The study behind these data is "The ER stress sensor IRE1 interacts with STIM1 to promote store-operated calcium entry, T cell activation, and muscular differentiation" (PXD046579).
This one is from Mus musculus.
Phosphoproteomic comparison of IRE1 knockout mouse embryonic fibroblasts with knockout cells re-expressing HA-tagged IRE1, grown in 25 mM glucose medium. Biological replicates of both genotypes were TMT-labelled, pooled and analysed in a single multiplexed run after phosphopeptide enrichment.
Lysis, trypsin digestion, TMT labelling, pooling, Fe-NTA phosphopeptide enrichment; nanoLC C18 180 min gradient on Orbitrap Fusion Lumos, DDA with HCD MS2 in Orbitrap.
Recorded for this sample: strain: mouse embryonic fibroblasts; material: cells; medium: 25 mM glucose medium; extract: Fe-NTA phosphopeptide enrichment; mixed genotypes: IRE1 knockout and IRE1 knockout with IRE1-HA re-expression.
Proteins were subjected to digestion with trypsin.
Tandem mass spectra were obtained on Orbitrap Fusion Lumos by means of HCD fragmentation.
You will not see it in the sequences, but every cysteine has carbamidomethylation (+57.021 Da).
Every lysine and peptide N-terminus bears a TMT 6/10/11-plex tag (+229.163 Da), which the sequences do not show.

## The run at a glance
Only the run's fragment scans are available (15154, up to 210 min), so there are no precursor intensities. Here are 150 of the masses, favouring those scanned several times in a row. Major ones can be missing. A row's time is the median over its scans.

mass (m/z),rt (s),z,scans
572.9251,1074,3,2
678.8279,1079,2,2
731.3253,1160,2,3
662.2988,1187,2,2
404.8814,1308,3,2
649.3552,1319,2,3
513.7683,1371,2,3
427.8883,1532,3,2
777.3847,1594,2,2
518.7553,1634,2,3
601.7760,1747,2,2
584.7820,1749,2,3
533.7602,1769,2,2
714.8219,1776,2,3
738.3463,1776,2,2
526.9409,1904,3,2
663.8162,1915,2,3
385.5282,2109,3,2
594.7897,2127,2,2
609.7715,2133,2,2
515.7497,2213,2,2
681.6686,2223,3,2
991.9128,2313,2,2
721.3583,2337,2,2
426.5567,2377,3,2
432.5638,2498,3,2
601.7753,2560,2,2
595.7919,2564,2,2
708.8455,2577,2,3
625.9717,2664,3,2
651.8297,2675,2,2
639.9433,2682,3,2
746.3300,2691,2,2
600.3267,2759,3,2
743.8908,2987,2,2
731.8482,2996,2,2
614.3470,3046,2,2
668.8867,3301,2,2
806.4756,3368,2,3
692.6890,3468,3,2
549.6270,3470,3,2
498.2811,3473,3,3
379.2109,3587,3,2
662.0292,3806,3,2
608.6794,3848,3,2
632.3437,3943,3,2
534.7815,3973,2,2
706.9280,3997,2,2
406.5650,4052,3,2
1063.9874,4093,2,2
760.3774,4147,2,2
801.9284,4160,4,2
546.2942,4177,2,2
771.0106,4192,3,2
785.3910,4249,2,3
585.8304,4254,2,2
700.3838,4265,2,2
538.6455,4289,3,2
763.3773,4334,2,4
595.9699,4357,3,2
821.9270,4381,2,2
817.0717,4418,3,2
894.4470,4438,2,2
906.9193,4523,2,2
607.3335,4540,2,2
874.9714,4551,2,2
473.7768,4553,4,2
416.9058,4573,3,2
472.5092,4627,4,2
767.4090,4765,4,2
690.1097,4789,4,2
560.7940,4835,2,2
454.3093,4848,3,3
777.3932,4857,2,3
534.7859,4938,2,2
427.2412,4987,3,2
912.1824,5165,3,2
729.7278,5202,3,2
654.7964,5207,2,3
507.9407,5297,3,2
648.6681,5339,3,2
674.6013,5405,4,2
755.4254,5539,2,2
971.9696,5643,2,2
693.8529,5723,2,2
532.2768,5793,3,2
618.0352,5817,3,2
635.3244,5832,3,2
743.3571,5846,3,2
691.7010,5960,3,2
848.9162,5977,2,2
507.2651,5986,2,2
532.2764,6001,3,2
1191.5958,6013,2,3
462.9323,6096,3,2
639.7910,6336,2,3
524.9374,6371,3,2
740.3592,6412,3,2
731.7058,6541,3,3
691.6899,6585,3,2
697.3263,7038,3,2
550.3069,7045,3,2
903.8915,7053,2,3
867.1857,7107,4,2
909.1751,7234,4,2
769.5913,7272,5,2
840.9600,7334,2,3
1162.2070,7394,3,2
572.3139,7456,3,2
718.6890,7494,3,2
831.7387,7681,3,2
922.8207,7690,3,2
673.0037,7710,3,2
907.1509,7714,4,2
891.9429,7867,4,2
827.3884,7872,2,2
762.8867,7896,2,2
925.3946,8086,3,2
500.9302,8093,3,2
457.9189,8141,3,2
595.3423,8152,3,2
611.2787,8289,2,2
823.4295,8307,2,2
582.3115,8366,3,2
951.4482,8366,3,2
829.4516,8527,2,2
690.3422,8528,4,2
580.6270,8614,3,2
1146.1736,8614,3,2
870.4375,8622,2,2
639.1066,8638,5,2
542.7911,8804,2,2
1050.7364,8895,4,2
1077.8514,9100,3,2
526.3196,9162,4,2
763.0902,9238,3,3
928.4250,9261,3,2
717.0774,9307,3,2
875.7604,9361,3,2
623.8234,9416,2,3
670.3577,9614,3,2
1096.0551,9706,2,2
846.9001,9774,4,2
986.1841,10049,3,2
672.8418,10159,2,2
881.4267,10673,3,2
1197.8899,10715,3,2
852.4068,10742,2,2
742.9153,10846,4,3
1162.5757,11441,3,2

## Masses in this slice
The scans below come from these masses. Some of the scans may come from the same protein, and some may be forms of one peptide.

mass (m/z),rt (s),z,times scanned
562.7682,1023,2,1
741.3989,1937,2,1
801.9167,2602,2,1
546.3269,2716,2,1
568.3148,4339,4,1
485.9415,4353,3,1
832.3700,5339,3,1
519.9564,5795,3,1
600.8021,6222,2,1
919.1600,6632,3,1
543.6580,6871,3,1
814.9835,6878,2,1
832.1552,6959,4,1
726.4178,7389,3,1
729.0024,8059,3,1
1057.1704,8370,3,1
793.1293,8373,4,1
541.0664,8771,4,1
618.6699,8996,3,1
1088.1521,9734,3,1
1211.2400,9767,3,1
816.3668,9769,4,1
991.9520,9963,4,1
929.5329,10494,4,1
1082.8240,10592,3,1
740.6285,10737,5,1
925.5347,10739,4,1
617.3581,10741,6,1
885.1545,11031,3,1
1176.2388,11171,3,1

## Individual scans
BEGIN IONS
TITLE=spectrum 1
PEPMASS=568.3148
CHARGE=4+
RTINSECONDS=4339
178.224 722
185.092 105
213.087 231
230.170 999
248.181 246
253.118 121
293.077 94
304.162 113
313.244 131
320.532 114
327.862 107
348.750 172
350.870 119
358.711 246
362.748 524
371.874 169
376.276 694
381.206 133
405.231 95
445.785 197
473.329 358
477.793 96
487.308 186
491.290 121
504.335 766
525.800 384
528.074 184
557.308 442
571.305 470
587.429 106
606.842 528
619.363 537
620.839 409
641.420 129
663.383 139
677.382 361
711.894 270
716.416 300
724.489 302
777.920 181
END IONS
Peak identities: 376.276 is y1 +K | 504.335 is y2 +Q | 619.363 is y3 +D | 716.416 is y4 +P | 358.711 is y4++ | 587.429 is b1 +K | 724.489 is b2 +H | 362.748 is b2++ | 491.290 is b4++ +PC | 327.862 is b4+++ | 571.305 is b5++ +C | 381.206 is b5+++ | 620.839 is b6++ +V | 677.382 is b7++ +L | 777.920 is b9++ +SN | 487.308 is y2-NH3 | 711.894 is b8-H2O++ | 185.092 is PD-CO internal | 213.087 is PD internal | 230.170 is whole tag
Putative peptide: KHPCCVLSNPDQK 99%

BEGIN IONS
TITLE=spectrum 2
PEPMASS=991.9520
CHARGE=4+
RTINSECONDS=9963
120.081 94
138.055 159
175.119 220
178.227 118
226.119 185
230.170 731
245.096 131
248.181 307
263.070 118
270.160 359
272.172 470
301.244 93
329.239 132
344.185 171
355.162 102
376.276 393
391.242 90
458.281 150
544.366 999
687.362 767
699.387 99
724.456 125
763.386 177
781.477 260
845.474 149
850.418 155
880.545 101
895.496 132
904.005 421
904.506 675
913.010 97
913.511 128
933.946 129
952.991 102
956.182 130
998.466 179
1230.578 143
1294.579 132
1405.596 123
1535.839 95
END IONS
Peak identities: 376.276 is y1 +K | 544.366 is y3 +PA | 845.474 is y6 +GPM(ox) | 1405.596 is y23++ | 687.362 is b4 | 344.185 is b4++ | 933.946 is b15++ | 998.466 is b16++ +E | 724.456 is y5-CH4SO | 781.477 is y6-CH4SO | 880.545 is y7-CH4SO | 120.081 is immonium F | 230.170 is whole tag
Putative peptide: GREDPGQVSSFFNSEEAES(ph)GEDEDIVGPM(ox)PAK 55%

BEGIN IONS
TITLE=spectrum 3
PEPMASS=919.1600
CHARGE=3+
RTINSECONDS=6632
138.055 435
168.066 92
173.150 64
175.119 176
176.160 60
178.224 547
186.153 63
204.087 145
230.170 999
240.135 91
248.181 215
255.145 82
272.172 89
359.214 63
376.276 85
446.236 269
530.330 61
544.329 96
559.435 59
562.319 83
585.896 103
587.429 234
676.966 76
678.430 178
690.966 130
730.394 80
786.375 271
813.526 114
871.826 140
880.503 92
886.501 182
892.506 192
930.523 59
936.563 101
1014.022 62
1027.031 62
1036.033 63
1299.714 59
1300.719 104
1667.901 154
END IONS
Peak identities: 175.119 is y1 +R | 272.172 is y2 +P | 446.236 is y4 +SS | 786.375 is y7 +PQD | 587.429 is b1 +K | 813.526 is b3 +PE | 585.896 is b4++ +K | 690.966 is b6++ +PL | 255.145 is y2-NH3 | 1036.033 is y17-H3PO4++ | 936.563 is b11-H3PO4++ | 559.435 is a1 | 886.501 is prec-H3PO4+++ | 230.170 is whole tag
Putative peptide: KPEKPLFSSTS(ph)PQDSSPR 60%; alternatively KPEKPLFSS(ph)TSPQDSSPR 15%; alternatively KPEKPLFS(ph)STSPQDSSPR 10%; alternatively KPEKPLFSST(ph)SPQDSSPR 5%

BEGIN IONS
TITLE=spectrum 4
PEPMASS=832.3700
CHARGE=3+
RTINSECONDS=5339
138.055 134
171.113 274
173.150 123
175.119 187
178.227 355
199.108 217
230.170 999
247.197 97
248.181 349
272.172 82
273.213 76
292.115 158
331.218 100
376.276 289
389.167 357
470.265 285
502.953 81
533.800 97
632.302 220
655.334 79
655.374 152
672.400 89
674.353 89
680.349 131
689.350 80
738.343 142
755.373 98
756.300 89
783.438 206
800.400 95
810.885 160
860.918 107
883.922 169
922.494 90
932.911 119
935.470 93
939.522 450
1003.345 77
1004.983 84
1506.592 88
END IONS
Peak identities: 292.115 is y3 +TGD | 389.167 is y4 +P | 672.400 is b4 | 632.302 is b9++ | 738.343 is b11++ +PD | 932.911 is b14++ +CTQ | 655.374 is b4-NH3 | 939.522 is b7-H3PO4 | 470.265 is b7-H3PO4++ | 689.350 is b11-H3PO4++ | 883.922 is b14-H3PO4++ | 1004.983 is b16-H3PO4++ | 230.170 is whole tag
Putative peptide: QSARPST(ph)PEPDCTQLEPTGD 55%; alternatively QSARPS(ph)TPEPDCTQLEPTGD 35%

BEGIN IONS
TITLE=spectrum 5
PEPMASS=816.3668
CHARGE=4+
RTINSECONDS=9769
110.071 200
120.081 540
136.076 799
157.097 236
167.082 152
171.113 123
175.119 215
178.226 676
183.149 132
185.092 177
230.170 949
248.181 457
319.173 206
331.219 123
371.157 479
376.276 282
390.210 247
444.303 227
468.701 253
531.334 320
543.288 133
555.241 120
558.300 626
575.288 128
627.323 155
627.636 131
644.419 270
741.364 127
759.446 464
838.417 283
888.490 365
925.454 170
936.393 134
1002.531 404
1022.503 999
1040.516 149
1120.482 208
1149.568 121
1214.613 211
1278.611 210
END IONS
Peak identities: 175.119 is y1 +R | 319.173 is y3 +GS | 390.210 is y4 +A | 558.300 is y6 +PA | 936.393 is y9 +PNS(ph) | 468.701 is y9++ | 1120.482 is y11 +PS | 331.219 is b1 +T | 444.303 is b2 +I | 531.334 is b3 +S | 644.419 is b4 +I | 759.446 is b5 +D | 888.490 is b6 +E | 1002.531 is b7 +N | 1149.568 is b8 +M(ox) | 1278.611 is b9 +E | 627.323 is y7-H3PO4 | 741.364 is y8-H3PO4 | 838.417 is y9-H3PO4 | 925.454 is y10-H3PO4 | 1022.503 is y11-H3PO4 | 1214.613 is b9-CH4SO | 157.097 is PS-CO internal | 167.082 is PS-H2O internal | 185.092 is PS internal | 371.157 is PTGD internal | 555.241 is PSPTGD internal | 120.081 is immonium F | 136.076 is immonium Y | 230.170 is whole tag
Putative peptide: TISIDENM(ox)EPSPTGDFYPSPNS(ph)PAAGSR 99%

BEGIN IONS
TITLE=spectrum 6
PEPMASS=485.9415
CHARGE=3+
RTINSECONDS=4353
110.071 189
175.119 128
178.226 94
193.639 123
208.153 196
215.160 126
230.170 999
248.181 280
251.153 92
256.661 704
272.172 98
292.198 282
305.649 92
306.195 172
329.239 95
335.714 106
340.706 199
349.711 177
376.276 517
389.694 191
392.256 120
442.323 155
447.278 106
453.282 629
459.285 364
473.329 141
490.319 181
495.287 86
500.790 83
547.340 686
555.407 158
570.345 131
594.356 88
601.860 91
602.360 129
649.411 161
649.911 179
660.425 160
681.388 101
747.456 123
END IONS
Peak identities: 376.276 is y1 +K | 490.319 is y2 +N | 547.340 is y3 +G | 660.425 is y4 +L | 747.456 is y5 +S | 193.639 is b1++ +R | 305.649 is b3++ +GS(ph) | 256.661 is b3-H3PO4++ | 306.195 is b4-H3PO4++ | 349.711 is b5-H3PO4++ | 389.694 is b5-H2O++ | 453.282 is prec-H3PO4+++ | 230.170 is whole tag
Putative peptide: RGS(ph)VSLGNK 99%

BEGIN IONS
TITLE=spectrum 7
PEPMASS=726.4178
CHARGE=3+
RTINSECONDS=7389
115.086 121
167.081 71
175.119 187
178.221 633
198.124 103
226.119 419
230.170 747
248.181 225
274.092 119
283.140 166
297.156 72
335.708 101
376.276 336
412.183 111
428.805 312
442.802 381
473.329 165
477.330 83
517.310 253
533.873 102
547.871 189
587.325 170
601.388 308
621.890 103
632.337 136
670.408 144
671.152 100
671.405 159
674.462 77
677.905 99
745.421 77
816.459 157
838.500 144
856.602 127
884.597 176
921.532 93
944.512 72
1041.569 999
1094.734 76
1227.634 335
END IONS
Peak identities: 376.276 is y1 +K | 601.388 is y3 +PQ | 674.462 is b2 +SK | 884.597 is b4 +PI | 442.802 is b4++ | 1094.734 is b6 +PI | 547.871 is b6++ | 670.408 is y4-H3PO4 | 335.708 is y4-H3PO4++ | 838.500 is y6-H3PO4 | 856.602 is a4 | 230.170 is whole tag
Putative peptide: SKPIPIM(ox)PAS(ph)PQK 99%

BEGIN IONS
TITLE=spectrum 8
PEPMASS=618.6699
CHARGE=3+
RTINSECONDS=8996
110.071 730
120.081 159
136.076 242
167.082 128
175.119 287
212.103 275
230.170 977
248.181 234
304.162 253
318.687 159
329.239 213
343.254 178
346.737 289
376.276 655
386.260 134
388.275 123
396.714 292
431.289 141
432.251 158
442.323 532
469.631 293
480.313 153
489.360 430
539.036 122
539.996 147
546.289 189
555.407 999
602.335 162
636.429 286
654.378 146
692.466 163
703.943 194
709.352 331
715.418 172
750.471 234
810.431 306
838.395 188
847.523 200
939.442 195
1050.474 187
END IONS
Peak identities: 376.276 is y1 +K | 489.360 is y2 +L | 636.429 is y3 +F | 750.471 is y4 +N | 847.523 is y5 +P | 343.254 is b1 +L | 480.313 is b2 +H | 318.687 is b4-H3PO4++ | 810.431 is b6-H3PO4 | 110.071 is immonium H | 120.081 is immonium F | 230.170 is whole tag
Putative peptide: LHS(ph)SSSVPNFLK 30%; alternatively LHSSSS(ph)VPNFLK 25%; alternatively LHSSS(ph)SVPNFLK 20%; alternatively LHSS(ph)SSVPNFLK 20%

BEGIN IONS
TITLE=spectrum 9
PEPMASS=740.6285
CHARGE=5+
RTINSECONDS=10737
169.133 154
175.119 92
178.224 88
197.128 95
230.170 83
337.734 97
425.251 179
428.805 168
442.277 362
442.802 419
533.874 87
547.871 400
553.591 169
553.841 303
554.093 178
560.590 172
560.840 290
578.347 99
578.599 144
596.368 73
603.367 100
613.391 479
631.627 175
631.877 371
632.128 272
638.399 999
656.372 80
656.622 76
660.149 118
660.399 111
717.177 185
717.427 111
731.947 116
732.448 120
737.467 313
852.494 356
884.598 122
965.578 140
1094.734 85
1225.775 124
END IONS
Against scan 7, this peptide measures about 1521.87 Da heavier. Shared peaks include scan 7's b4, b4++, b6 and b6++.
Peak identities: 175.119 is y1 +R | 442.277 is y4 +PVA | 638.399 is y6 +PV | 737.467 is y7 +V | 852.494 is y8 +D | 965.578 is y9 +L | 337.734 is b2++ +SK | 884.598 is b4 +PI | 442.802 is b4++ | 1094.734 is b6 +PI | 547.871 is b6++ | 1225.775 is b7 +M | 613.391 is b7++ | 425.251 is y4-NH3 | 731.947 is b10-H3PO4++ | 169.133 is VP-CO internal | 197.128 is VP internal | 230.170 is whole tag | 732.448 is b10-H3PO4++ isotope
Putative peptide: SKPIPIMPAS(ph)PQKGHAVNLLDVPVPVAR 90%

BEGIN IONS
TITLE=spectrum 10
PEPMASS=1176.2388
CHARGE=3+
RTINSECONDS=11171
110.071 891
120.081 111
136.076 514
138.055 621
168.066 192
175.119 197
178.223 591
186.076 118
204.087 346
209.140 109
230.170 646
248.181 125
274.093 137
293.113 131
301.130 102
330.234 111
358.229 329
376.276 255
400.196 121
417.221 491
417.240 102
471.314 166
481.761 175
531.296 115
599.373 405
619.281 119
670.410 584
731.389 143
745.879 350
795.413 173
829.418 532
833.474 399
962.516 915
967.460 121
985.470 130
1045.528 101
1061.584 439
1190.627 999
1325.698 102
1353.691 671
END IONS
Peak identities: 175.119 is y1 +R | 417.221 is y3 +NQ | 619.281 is y5 +SD | 829.418 is y7 +PL | 358.229 is b1 +Q | 471.314 is b2 +L | 599.373 is b3 +Q | 670.410 is b4 +A | 833.474 is b5 +Y | 962.516 is b6 +E | 1061.584 is b7 +V | 1190.627 is b8 +E | 1353.691 is b9 +Y | 745.879 is b10++ +H | 795.413 is b11++ +V | 400.196 is y3-NH3 | 985.470 is y9-H3PO4 | 330.234 is a1 | 1325.698 is a9 | 293.113 is YE internal | 301.130 is YH internal | 110.071 is immonium H | 136.076 is immonium Y | 230.170 is whole tag
Putative peptide: QLQAYEVEYHVLQEELIESS(ph)PLSDNQR 80%; alternatively QLQAYEVEYHVLQEELIES(ph)SPLSDNQR 20%

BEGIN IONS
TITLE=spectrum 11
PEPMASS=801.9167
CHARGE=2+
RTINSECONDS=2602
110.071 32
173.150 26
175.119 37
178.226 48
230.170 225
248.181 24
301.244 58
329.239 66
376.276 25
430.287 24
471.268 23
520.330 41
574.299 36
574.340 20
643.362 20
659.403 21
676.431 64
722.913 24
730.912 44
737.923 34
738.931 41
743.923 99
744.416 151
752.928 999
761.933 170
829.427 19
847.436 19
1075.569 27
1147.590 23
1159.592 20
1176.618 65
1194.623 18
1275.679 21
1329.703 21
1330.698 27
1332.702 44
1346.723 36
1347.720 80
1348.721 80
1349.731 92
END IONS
Peak identities: 376.276 is y1 +K | 520.330 is y3 +GS | 676.431 is y4 +R | 329.239 is b1 +V | 430.287 is b2 +T | 574.340 is b4 +SG | 659.403 is y4-NH3 | 1075.569 is y9-H3PO4 | 1176.618 is y10-H3PO4 | 643.362 is b5-H3PO4 | 829.427 is b7-H3PO4 | 301.244 is a1 | 752.928 is prec-H3PO4++ | 230.170 is whole tag
Putative peptide: VTSGS(ph)ADRGSK 95%

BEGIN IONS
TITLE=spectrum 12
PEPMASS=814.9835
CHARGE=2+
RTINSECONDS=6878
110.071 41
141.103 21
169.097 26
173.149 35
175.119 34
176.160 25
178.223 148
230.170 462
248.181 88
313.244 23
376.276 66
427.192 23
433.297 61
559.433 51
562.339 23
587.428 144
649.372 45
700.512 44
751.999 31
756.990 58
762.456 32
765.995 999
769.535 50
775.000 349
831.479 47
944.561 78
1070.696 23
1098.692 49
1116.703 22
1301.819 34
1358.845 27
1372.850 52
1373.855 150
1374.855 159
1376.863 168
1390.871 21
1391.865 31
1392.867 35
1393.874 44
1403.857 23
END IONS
Peak identities: 376.276 is y1 +K | 433.297 is y2 +G | 562.339 is y3 +E | 649.372 is y4 +S | 762.456 is y5 +L | 587.428 is b1 +K | 700.512 is b2 +L | 831.479 is y6-H3PO4 | 944.561 is y7-H3PO4 | 769.535 is b3-H3PO4 | 1098.692 is b6-H3PO4 | 559.433 is a1 | 765.995 is prec-H3PO4++ | 230.170 is whole tag
Putative peptide: KLS(ph)LSEGK 99%

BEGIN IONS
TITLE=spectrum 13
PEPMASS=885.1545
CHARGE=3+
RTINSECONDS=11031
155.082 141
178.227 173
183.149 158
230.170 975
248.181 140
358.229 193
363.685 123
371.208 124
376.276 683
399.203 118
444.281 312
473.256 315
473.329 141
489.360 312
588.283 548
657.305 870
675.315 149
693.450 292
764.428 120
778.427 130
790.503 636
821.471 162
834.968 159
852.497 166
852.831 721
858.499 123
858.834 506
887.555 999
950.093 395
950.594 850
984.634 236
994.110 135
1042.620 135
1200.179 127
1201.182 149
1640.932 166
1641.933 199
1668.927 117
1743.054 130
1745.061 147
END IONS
Peak identities: 376.276 is y1 +K | 489.360 is y2 +I | 693.450 is y4 +GF | 790.503 is y5 +P | 887.555 is y6 +P | 444.281 is y6++ | 950.093 is y16++ | 358.229 is b1 +Q | 473.256 is b2 +D | 588.283 is b3 +D | 657.305 is b4-H3PO4 | 778.427 is b13-H3PO4++ | 1668.927 is b14-H3PO4 | 834.968 is b14-H3PO4++ | 852.497 is prec-H3PO4+++ | 155.082 is GP internal | 399.203 is PPGF internal | 230.170 is whole tag | 950.594 is y16++ isotope
Putative peptide: QDDS(ph)PPRPIIGPALPPGFIK 99%

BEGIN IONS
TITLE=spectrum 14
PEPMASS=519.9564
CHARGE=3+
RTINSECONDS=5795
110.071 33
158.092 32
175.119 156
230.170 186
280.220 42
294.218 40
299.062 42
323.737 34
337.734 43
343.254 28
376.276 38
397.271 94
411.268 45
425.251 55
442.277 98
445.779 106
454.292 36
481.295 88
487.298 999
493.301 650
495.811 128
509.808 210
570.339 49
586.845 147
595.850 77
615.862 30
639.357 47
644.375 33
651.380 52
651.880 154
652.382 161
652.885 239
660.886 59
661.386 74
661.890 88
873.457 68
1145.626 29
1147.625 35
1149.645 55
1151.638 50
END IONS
Peak identities: 175.119 is y1 +R | 442.277 is y4 +PGL | 570.339 is y5 +Q | 294.218 is b1++ +K | 337.734 is b2++ +S | 411.268 is b3++ +F | 158.092 is y1-NH3 | 425.251 is y4-NH3 | 639.357 is y6-H3PO4 | 873.457 is y8-H3PO4 | 445.779 is b4-H3PO4++ | 509.808 is b5-H3PO4++ | 586.845 is b7-H3PO4++ | 487.298 is prec-H3PO4+++ | 230.170 is whole tag
Putative peptide: KSFS(ph)QPGLR 99%

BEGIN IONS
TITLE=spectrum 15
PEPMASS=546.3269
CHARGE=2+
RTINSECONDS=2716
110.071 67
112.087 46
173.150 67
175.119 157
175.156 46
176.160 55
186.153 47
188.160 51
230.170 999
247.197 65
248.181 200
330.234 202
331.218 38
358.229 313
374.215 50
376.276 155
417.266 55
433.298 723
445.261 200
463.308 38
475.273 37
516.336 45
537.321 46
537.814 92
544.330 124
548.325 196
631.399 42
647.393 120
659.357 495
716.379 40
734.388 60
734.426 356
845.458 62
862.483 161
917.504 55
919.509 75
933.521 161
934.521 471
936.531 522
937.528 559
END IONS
Peak identities: 376.276 is y1 +K | 463.308 is y2 +S | 647.393 is y4 +PS | 734.426 is y5 +S | 358.229 is b2 +GA | 445.261 is b3 +S | 716.379 is b6 +PSS | 330.234 is a2 | 417.266 is a3 | 537.321 is prec-H2O++ | 537.814 is prec-NH3++ | 230.170 is whole tag
Putative peptide: GASPSSK 90%

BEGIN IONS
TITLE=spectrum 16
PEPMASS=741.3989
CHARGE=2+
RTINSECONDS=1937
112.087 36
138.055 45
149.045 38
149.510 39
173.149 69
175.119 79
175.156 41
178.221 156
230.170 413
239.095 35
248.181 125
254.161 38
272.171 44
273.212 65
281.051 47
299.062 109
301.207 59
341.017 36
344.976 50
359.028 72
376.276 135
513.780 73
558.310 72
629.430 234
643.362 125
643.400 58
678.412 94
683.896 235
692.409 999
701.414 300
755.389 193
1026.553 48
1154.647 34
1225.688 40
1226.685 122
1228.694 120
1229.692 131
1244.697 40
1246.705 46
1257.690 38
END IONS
Peak identities: 376.276 is y1 +K | 629.430 is y3 +PR | 301.207 is b1 +A | 558.310 is b3 +QE | 755.389 is b5-H3PO4 | 273.212 is a1 | 692.409 is prec-H3PO4++ | 112.087 is immonium R-NH3 | 230.170 is whole tag
Putative peptide: AQEQS(ph)PRK 98%

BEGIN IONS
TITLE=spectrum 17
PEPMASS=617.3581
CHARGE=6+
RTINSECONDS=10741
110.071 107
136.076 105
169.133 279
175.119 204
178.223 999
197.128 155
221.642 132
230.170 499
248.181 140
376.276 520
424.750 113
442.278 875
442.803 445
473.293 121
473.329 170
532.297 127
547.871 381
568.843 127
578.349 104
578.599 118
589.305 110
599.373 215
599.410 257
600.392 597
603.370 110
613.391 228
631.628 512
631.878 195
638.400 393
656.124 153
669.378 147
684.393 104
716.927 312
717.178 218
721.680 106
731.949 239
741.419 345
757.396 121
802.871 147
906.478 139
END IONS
The same neutral mass as scan 9, at another charge and at about the same time. The peaks in common include that scan's b4++, b6++, b7++, y1, y4 and y6.
Peak identities: 175.119 is y1 +R | 442.278 is y4 +PVA | 221.642 is y4++ | 638.400 is y6 +PV | 442.803 is b4++ | 547.871 is b6++ +PI | 613.391 is b7++ +M | 731.949 is b10-H3PO4++ | 110.071 is immonium H | 230.170 is whole tag
Putative peptide: SKPIPIMPAS(ph)PQKGHAVNLLDVPVPVAR 90%

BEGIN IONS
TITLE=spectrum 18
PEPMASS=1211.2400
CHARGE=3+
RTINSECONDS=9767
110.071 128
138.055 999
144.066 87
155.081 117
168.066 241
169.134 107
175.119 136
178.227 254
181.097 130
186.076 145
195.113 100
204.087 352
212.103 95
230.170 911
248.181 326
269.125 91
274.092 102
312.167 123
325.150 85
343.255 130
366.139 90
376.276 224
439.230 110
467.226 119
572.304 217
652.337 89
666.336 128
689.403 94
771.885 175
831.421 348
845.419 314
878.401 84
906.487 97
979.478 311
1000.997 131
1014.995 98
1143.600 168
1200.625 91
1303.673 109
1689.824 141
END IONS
Peak identities: 376.276 is y1 +K | 1143.600 is y6 | 572.304 is y6++ | 1200.625 is y7 +G | 666.336 is y8++ +M | 110.071 is immonium H
Putative peptide: MGS(ph)FKGHALPGS(ph)FFFAMGFWWTM(ox)K 50%

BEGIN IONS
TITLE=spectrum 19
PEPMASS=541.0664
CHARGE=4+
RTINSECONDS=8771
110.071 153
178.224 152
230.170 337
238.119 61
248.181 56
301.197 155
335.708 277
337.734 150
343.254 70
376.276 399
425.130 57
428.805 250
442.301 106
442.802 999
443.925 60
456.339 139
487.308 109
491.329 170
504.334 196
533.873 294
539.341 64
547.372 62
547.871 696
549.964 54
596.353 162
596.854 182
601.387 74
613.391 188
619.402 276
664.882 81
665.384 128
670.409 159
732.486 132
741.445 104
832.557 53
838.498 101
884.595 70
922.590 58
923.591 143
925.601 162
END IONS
Against scan 7, the neutral mass is about 16.00 Da lighter. Recurring here: scan 7's b4, b4++, b6++, y1 and y3.
Peak identities: 376.276 is y1 +K | 504.334 is y2 +Q | 601.387 is y3 +P | 301.197 is y3++ | 337.734 is b2++ +SK | 884.595 is b4 +PI | 442.802 is b4++ | 491.329 is b5++ +P | 547.871 is b6++ +I | 613.391 is b7++ +M | 487.308 is y2-NH3 | 670.409 is y4-H3PO4 | 335.708 is y4-H3PO4++ | 741.445 is y5-H3PO4 | 838.498 is y6-H3PO4 | 230.170 is whole tag
Putative peptide: SKPIPIMPAS(ph)PQK 99%

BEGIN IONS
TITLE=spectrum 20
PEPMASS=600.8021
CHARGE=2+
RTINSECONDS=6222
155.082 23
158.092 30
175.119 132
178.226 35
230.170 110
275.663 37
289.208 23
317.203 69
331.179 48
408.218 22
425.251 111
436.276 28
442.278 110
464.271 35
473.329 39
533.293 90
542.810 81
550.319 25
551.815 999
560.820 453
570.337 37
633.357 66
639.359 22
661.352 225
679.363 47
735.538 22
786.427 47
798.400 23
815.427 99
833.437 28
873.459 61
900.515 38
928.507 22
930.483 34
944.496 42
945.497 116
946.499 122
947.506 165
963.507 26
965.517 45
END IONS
Relative to scan 14, this peptide measures about 357.26 Da lighter. Recurring here: that scan's y1, y4 and y5.
Peak identities: 175.119 is y1 +R | 442.278 is y4 +PGL | 570.337 is y5 +Q | 317.203 is b1 +S | 464.271 is b2 +F | 158.092 is y1-NH3 | 425.251 is y4-NH3 | 639.359 is y6-H3PO4 | 786.427 is y7-H3PO4 | 533.293 is b3-H3PO4 | 661.352 is b4-H3PO4 | 815.427 is b6-H3PO4 | 928.507 is b7-H3PO4 | 289.208 is a1 | 436.276 is a2 | 551.815 is prec-H3PO4++ | 155.082 is PG internal | 230.170 is whole tag
Putative peptide: SFS(ph)QPGLR 99%

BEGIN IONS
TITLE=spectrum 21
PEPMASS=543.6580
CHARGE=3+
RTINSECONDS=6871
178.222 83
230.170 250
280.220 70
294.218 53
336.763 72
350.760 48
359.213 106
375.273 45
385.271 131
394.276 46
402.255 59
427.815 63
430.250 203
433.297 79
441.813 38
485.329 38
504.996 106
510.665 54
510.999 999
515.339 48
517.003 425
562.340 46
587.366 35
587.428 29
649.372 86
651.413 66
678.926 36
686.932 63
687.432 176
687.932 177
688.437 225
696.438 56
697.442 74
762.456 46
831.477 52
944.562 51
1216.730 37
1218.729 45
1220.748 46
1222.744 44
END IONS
The same neutral mass as scan 12, at another charge and at about the same time. Shared peaks include scan 12's b1, y2, y3, y4 and y5.
Peak identities: 433.297 is y2 +GK | 562.340 is y3 +E | 649.372 is y4 +S | 762.456 is y5 +L | 587.428 is b1 +K | 294.218 is b1++ | 350.760 is b2++ +L | 831.477 is y6-H3PO4 | 944.562 is y7-H3PO4 | 385.271 is b3-H3PO4++ | 441.813 is b4-H3PO4++ | 485.329 is b5-H3PO4++ | 510.999 is prec-H3PO4+++ | 230.170 is whole tag
Putative peptide: KLS(ph)LSEGK 98%

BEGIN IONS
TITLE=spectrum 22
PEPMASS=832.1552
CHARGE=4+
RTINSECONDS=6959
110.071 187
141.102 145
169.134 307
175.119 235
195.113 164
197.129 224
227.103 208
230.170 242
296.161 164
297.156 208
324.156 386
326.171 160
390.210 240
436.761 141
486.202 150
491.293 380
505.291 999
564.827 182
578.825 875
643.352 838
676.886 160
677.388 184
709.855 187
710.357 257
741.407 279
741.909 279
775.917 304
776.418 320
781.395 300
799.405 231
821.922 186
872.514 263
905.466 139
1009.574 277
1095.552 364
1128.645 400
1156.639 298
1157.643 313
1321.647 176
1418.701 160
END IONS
Peak identities: 175.119 is y1 +R | 390.210 is y3 +SQ | 643.352 is y6 +PGV | 872.514 is b6 | 436.761 is b6++ | 1009.574 is b7 +H | 505.291 is b7++ | 1156.639 is b8 +F | 578.825 is b8++ | 676.886 is b10++ +PV | 741.407 is b11++ +E | 905.466 is b14++ +CPA | 799.405 is y8-H3PO4 | 1095.552 is y11-H3PO4 | 1321.647 is y13-H3PO4 | 1418.701 is y14-H3PO4 | 709.855 is y14-H3PO4++ | 1128.645 is a8 | 169.134 is PV-CO internal | 195.113 is PP internal | 197.129 is PV internal | 227.103 is PE internal | 297.156 is PAQ internal | 324.156 is PPE internal | 326.171 is PVE internal | 486.202 is PVEC internal | 110.071 is immonium H | 230.170 is whole tag | 677.388 is b10++ isotope | 710.357 is y14-H3PO4++ isotope | 741.909 is b11++ isotope | 1157.643 is b8 isotope
Putative peptide: RANTLSHFPVECPAPPEPAQSS(ph)PGVSQR 80%; alternatively RANTLSHFPVECPAPPEPAQS(ph)SPGVSQR 10%

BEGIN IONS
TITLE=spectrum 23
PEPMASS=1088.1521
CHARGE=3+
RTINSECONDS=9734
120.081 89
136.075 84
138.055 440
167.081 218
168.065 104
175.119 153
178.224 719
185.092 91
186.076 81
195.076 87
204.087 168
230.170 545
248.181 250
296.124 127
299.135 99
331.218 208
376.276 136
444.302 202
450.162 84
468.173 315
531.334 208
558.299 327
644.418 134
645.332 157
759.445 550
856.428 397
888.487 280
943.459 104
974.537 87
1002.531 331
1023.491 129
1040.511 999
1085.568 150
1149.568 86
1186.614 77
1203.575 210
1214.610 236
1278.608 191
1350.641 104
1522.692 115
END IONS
Same neutral mass as scan 5, in a different charge state. A modification may sit on another residue here, which would move the fragments between the two sites. The peaks in common include that scan's b4, b5, b6, b7, b8, b9, y1 and y6.
Peak identities: 175.119 is y1 +R | 558.299 is y6 | 645.332 is y7 +S | 856.428 is y9 +PN | 943.459 is y10 +S | 1040.511 is y11 +P | 1203.575 is y12 +Y | 1350.641 is y13 +F | 1522.692 is y15 +GD | 331.218 is b1 +T | 444.302 is b2 +I | 531.334 is b3 +S | 644.418 is b4 +I | 759.445 is b5 +D | 888.487 is b6 +E | 1002.531 is b7 +N | 1149.568 is b8 +M(ox) | 1278.608 is b9 +E | 1023.491 is y11-NH3 | 1085.568 is b8-CH4SO | 1214.610 is b9-CH4SO | 974.537 is a7 | 167.081 is PS-H2O internal | 185.092 is PS internal | 299.135 is SPN internal | 120.081 is immonium F | 136.075 is immonium Y | 230.170 is whole tag
Putative peptide: TISIDENM(ox)EPS(ph)PTGDFYPSPNSPAAGSR 85%; alternatively TISIDENM(ox)EPSPT(ph)GDFYPSPNSPAAGSR 10%

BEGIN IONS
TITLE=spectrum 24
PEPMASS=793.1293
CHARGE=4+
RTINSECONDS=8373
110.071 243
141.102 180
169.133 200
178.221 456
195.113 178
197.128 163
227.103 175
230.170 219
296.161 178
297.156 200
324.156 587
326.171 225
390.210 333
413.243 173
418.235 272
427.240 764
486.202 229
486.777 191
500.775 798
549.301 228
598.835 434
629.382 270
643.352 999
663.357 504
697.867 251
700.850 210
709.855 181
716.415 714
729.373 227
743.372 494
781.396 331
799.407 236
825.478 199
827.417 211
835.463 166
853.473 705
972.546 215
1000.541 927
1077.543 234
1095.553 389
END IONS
Peak identities: 390.210 is y3 +SQR | 643.352 is y6 +PGV | 629.382 is b4 | 716.415 is b5 +S | 853.473 is b6 +H | 427.240 is b6++ | 1000.541 is b7 +F | 500.775 is b7++ | 549.301 is b8++ +P | 598.835 is b9++ +V | 663.357 is b10++ +E | 743.372 is b11++ +C | 827.417 is b13++ +PA | 799.407 is y8-H3PO4 | 1095.553 is y11-H3PO4 | 709.855 is y14-H3PO4++ | 835.463 is b6-H2O | 418.235 is b6-H2O++ | 825.478 is a6 | 972.546 is a7 | 169.133 is PV-CO internal | 195.113 is PP internal | 197.128 is PV internal | 227.103 is PE internal | 297.156 is PAQ internal | 324.156 is PPE internal | 326.171 is PVE internal | 486.202 is PVEC internal | 110.071 is immonium H | 230.170 is whole tag
Putative peptide: ANTLSHFPVECPAPPEPAQSS(ph)PGVSQR 80%; alternatively ANTLSHFPVECPAPPEPAQS(ph)SPGVSQR 20%

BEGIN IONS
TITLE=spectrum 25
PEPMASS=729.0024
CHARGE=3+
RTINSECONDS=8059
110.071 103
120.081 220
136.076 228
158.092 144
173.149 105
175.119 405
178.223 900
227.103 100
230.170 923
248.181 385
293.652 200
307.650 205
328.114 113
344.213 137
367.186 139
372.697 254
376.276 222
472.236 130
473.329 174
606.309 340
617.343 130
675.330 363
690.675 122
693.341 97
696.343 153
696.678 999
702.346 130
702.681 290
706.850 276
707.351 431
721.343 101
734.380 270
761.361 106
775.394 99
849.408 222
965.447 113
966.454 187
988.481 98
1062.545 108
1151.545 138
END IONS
Peak identities: 175.119 is y1 +R | 734.380 is y7 | 849.408 is y8 +D | 706.850 is y12++ | 344.213 is b2 +GG | 606.309 is b4 +FD | 158.092 is y1-NH3 | 988.481 is y9-NH3 | 1151.545 is y10-NH3 | 675.330 is b5-H3PO4 | 696.343 is prec-H3PO4+++ | 120.081 is immonium F | 136.076 is immonium Y | 230.170 is whole tag | 707.351 is y12++ isotope
Putative peptide: GGFDS(ph)PFYRDSLSGSQR 90%

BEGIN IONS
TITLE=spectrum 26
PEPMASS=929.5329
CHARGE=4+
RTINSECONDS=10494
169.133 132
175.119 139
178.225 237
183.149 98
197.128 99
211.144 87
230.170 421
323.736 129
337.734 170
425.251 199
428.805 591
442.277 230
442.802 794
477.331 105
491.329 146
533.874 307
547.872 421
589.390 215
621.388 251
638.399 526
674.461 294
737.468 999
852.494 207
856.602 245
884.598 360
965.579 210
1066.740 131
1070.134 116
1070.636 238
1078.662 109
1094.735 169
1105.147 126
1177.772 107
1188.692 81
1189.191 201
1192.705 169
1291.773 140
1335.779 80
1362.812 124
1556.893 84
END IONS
Compared with scan 9, the neutral mass is about 16.00 Da heavier. The peaks in common include scan 9's b6, b6++, y1, y4, y6, y7, y8 and y9. Moved by the same mass, divided by the ion's charge: that scan's b7++ to 621.388.
Peak identities: 175.119 is y1 +R | 442.277 is y4 +PVA | 638.399 is y6 +PV | 737.468 is y7 +V | 852.494 is y8 +D | 965.579 is y9 +L | 1078.662 is y10 +L | 1192.705 is y11 +N | 1291.773 is y12 +V | 1362.812 is y13 +A | 1556.893 is y15 +GH | 1070.134 is y18++ +PQK | 674.461 is b2 +SK | 337.734 is b2++ | 884.598 is b4 +PI | 442.802 is b4++ | 491.329 is b5++ +P | 1094.735 is b6 +I | 547.872 is b6++ | 621.388 is b7++ +M(ox) | 425.251 is y4-NH3 | 1188.692 is y21-H3PO4++ | 1177.772 is b7-CH4SO | 856.602 is a4 | 1066.740 is a6 | 169.133 is VP-CO internal | 183.149 is PI-CO internal | 197.128 is VP internal | 211.144 is PI internal | 230.170 is whole tag | 1070.636 is y18++ isotope | 1189.191 is y21-H3PO4++ isotope
Putative peptide: SKPIPIM(ox)PAS(ph)PQKGHAVNLLDVPVPVAR 99%

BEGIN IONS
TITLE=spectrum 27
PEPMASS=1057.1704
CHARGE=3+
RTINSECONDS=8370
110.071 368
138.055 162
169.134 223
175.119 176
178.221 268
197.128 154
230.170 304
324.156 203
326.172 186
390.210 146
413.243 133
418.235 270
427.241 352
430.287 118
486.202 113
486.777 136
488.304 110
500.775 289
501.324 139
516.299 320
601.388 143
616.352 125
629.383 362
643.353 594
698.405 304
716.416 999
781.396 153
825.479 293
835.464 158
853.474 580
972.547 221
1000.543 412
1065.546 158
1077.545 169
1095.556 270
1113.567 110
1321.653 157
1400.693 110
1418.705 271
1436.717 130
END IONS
Peak identities: 175.119 is y1 +R | 390.210 is y3 +SQ | 643.353 is y6 +PGV | 516.299 is b3 +ANT | 629.383 is b4 +L | 716.416 is b5 +S | 853.474 is b6 +H | 427.241 is b6++ | 1000.543 is b7 +F | 500.775 is b7++ | 1095.556 is y11-H3PO4 | 1321.653 is y13-H3PO4 | 1418.705 is y14-H3PO4 | 698.405 is b5-H2O | 835.464 is b6-H2O | 418.235 is b6-H2O++ | 488.304 is a3 | 601.388 is a4 | 825.479 is a6 | 972.547 is a7 | 169.134 is PV-CO internal | 197.128 is PV internal | 324.156 is PPE internal | 326.172 is PVE internal | 486.202 is PVEC internal | 110.071 is immonium H | 230.170 is whole tag
Putative peptide: ANTLSHFPVECPAPPEPAQSS(ph)PGVSQR 75%; alternatively ANTLSHFPVECPAPPEPAQS(ph)SPGVSQR 15%

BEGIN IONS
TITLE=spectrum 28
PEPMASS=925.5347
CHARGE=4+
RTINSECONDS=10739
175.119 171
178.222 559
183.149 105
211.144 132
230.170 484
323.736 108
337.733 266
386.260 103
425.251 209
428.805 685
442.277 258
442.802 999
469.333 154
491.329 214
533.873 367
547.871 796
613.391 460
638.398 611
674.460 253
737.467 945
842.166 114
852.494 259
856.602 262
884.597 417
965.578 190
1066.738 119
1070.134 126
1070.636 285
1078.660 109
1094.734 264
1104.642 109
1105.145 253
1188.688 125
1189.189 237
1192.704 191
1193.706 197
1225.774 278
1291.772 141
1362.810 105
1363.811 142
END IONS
Same neutral mass as scan 9, at another charge and at about the same time. Recurring here: that scan's b7, b7++, y1, y4, y6, y7, y8 and y9.
Peak identities: 175.119 is y1 +R | 442.277 is y4 +PVA | 638.398 is y6 +PV | 737.467 is y7 +V | 852.494 is y8 +D | 965.578 is y9 +L | 1078.660 is y10 +L | 1192.704 is y11 +N | 1291.772 is y12 +V | 1362.810 is y13 +A | 1070.134 is y18++ | 674.460 is b2 +SK | 337.733 is b2++ | 386.260 is b3++ +P | 884.597 is b4 +I | 442.802 is b4++ | 491.329 is b5++ +P | 1094.734 is b6 +I | 547.871 is b6++ | 1225.774 is b7 +M | 613.391 is b7++ | 425.251 is y4-NH3 | 1104.642 is y19-H3PO4++ | 1188.688 is y21-H3PO4++ | 856.602 is a4 | 1066.738 is a6 | 183.149 is PI-CO internal | 211.144 is PI internal | 230.170 is whole tag | 1070.636 is y18++ isotope | 1105.145 is y19-H3PO4++ isotope | 1189.189 is y21-H3PO4++ isotope | 1193.706 is y11 isotope | 1363.811 is y13 isotope
Putative peptide: SKPIPIMPAS(ph)PQKGHAVNLLDVPVPVAR 99%

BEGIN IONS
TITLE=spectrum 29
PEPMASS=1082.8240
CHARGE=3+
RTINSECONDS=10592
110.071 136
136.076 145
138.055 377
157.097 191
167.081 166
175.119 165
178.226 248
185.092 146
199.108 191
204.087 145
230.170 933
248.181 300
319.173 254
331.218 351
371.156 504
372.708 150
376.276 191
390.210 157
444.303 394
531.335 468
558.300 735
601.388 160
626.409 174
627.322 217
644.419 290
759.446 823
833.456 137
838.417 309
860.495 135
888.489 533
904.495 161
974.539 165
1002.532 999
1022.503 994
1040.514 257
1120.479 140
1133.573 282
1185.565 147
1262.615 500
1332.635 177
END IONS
Compared with scan 23, the neutral mass is about 15.98 Da lighter. Shared peaks include that scan's b2, b3, b4, b5, b6, b7, y1 and y6. Moved by the same mass: that scan's b8 to 1133.573, b9 to 1262.615.
Peak identities: 175.119 is y1 +R | 319.173 is y3 +GS | 390.210 is y4 +A | 558.300 is y6 +PA | 1120.479 is y11 | 331.218 is b1 +T | 444.303 is b2 +I | 531.335 is b3 +S | 644.419 is b4 +I | 759.446 is b5 +D | 888.489 is b6 +E | 1002.532 is b7 +N | 1133.573 is b8 +M | 1262.615 is b9 +E | 627.322 is y7-H3PO4 | 838.417 is y9-H3PO4 | 1022.503 is y11-H3PO4 | 1185.565 is y12-H3PO4 | 1332.635 is y13-H3PO4 | 626.409 is b4-H2O | 860.495 is a6 | 974.539 is a7 | 157.097 is PS-CO internal | 167.081 is PS-H2O internal | 185.092 is PS internal | 199.108 is PT internal | 371.156 is PTGD internal | 136.076 is immonium Y | 230.170 is whole tag
Putative peptide: TISIDENMEPSPTGDFYPSPNS(ph)PAAGSR 99%

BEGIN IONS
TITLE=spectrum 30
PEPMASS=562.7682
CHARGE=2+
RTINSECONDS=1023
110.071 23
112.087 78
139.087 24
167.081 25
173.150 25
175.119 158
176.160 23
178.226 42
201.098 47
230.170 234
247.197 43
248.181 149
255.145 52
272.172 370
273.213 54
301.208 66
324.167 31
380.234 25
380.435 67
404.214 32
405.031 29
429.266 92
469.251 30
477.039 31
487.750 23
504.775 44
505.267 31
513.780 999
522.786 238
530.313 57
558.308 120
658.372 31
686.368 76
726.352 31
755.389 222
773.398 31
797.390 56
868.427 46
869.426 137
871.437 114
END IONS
Compared with scan 16, the neutral mass is about 357.26 Da lighter. Shared peaks include scan 16's b1 and b3. Shifted by that mass: that scan's y3 to 272.172 (y2 here).
Peak identities: 175.119 is y1 +R | 272.172 is y2 +P | 301.208 is b1 +A | 429.266 is b2 +Q | 558.308 is b3 +E | 686.368 is b4 +Q | 255.145 is y2-NH3 | 469.251 is y4-H3PO4 | 726.352 is y6-H3PO4 | 755.389 is b5-H3PO4 | 273.213 is a1 | 530.313 is a3 | 658.372 is a4 | 513.780 is prec-H3PO4++ | 112.087 is immonium R-NH3 | 230.170 is whole tag
Putative peptide: AQEQS(ph)PR 99%

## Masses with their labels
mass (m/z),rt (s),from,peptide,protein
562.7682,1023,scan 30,AQEQS(ph)PR,Glyr1
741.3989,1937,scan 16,AQEQS(ph)PRK,Glyr1
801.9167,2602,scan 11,VTSGS(ph)ADRGSK,Glyr1
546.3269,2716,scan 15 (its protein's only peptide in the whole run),GASPSSK,Kctd10 (rests on one peptide)
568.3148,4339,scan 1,KHPCCVLSNPDQK,Nfib
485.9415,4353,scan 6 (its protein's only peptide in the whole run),RGS(ph)VSLGNK,Sord (rests on one peptide)
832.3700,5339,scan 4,QSARPST(ph)PEPDCTQLEPTGD (site uncertain),Tbc1d1
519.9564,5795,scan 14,KSFS(ph)QPGLR,Tbc1d1
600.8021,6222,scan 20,SFS(ph)QPGLR,Tbc1d1
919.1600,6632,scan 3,KPEKPLFSSTS(ph)PQDSSPR (site uncertain),Nfib
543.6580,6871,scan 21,KLS(ph)LSEGK,Glyr1
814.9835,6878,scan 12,KLS(ph)LSEGK,Glyr1
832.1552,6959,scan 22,RANTLSHFPVECPAPPEPAQSS(ph)PGVSQR (site uncertain),Tbc1d1
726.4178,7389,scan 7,SKPIPIM(ox)PAS(ph)PQK,Dnm1l
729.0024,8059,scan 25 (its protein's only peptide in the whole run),GGFDS(ph)PFYRDSLSGSQR,Tsc1 (rests on one peptide)
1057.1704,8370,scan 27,ANTLSHFPVECPAPPEPAQSS(ph)PGVSQR (site uncertain),Tbc1d1
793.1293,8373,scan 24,ANTLSHFPVECPAPPEPAQSS(ph)PGVSQR (site uncertain),Tbc1d1
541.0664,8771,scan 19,SKPIPIMPAS(ph)PQK,Dnm1l
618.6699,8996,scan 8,LHS(ph)SSSVPNFLK (site uncertain),Tbc1d1
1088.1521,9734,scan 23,TISIDENM(ox)EPS(ph)PTGDFYPSPNSPAAGSR (site uncertain),Nfib
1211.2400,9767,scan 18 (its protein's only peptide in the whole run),MGS(ph)FKGHALPGS(ph)FFFAMGFWWTM(ox)K (uncertain),"Tmem45a, if the peptide is right (rests on one peptide)"
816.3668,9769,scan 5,TISIDENM(ox)EPSPTGDFYPSPNS(ph)PAAGSR,Nfib
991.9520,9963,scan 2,GREDPGQVSSFFNSEEAES(ph)GEDEDIVGPM(ox)PAK (uncertain),"Gpalpp1, if the peptide is right"
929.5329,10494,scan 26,SKPIPIM(ox)PAS(ph)PQKGHAVNLLDVPVPVAR,Dnm1l
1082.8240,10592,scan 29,TISIDENMEPSPTGDFYPSPNS(ph)PAAGSR,Nfib
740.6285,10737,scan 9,SKPIPIMPAS(ph)PQKGHAVNLLDVPVPVAR,Dnm1l
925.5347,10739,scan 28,SKPIPIMPAS(ph)PQKGHAVNLLDVPVPVAR,Dnm1l
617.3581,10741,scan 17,SKPIPIMPAS(ph)PQKGHAVNLLDVPVPVAR,Dnm1l
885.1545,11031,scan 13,QDDS(ph)PPRPIIGPALPPGFIK,Gpalpp1
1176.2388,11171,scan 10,QLQAYEVEYHVLQEELIESS(ph)PLSDNQR (site uncertain),Tbc1d1

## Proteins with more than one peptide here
- Scans 1, 3, 5, 23 and 29: 3 peptides of Nuclear factor 1 B-type (Nfib, P97863). These scans cover residues 100-112, 274-301 and 318-335 of its 570 residues.
- Scans 4, 8, 10, 14, 20, 22, 24 and 27: 7 peptides of TBC1 domain family member 1 (Tbc1d1, Q60949). These scans cover residues 228-236, 587-614, 695-706, 1140-1166 and 1236-1255 of its 1255 residues.
- Scans 7, 9, 17, 19, 26 and 28: 2 peptides of Dynamin-1-like protein (Dnm1l, Q8K1M6). These scans cover residues 607-634 of its 736 residues.
- Scans 11, 12, 16, 21 and 30: 4 peptides of Cytokine-like nuclear factor N-PAC (Glyr1, Q922P9). These scans cover residues 128-135, 147-157 and 162-169 of its 546 residues.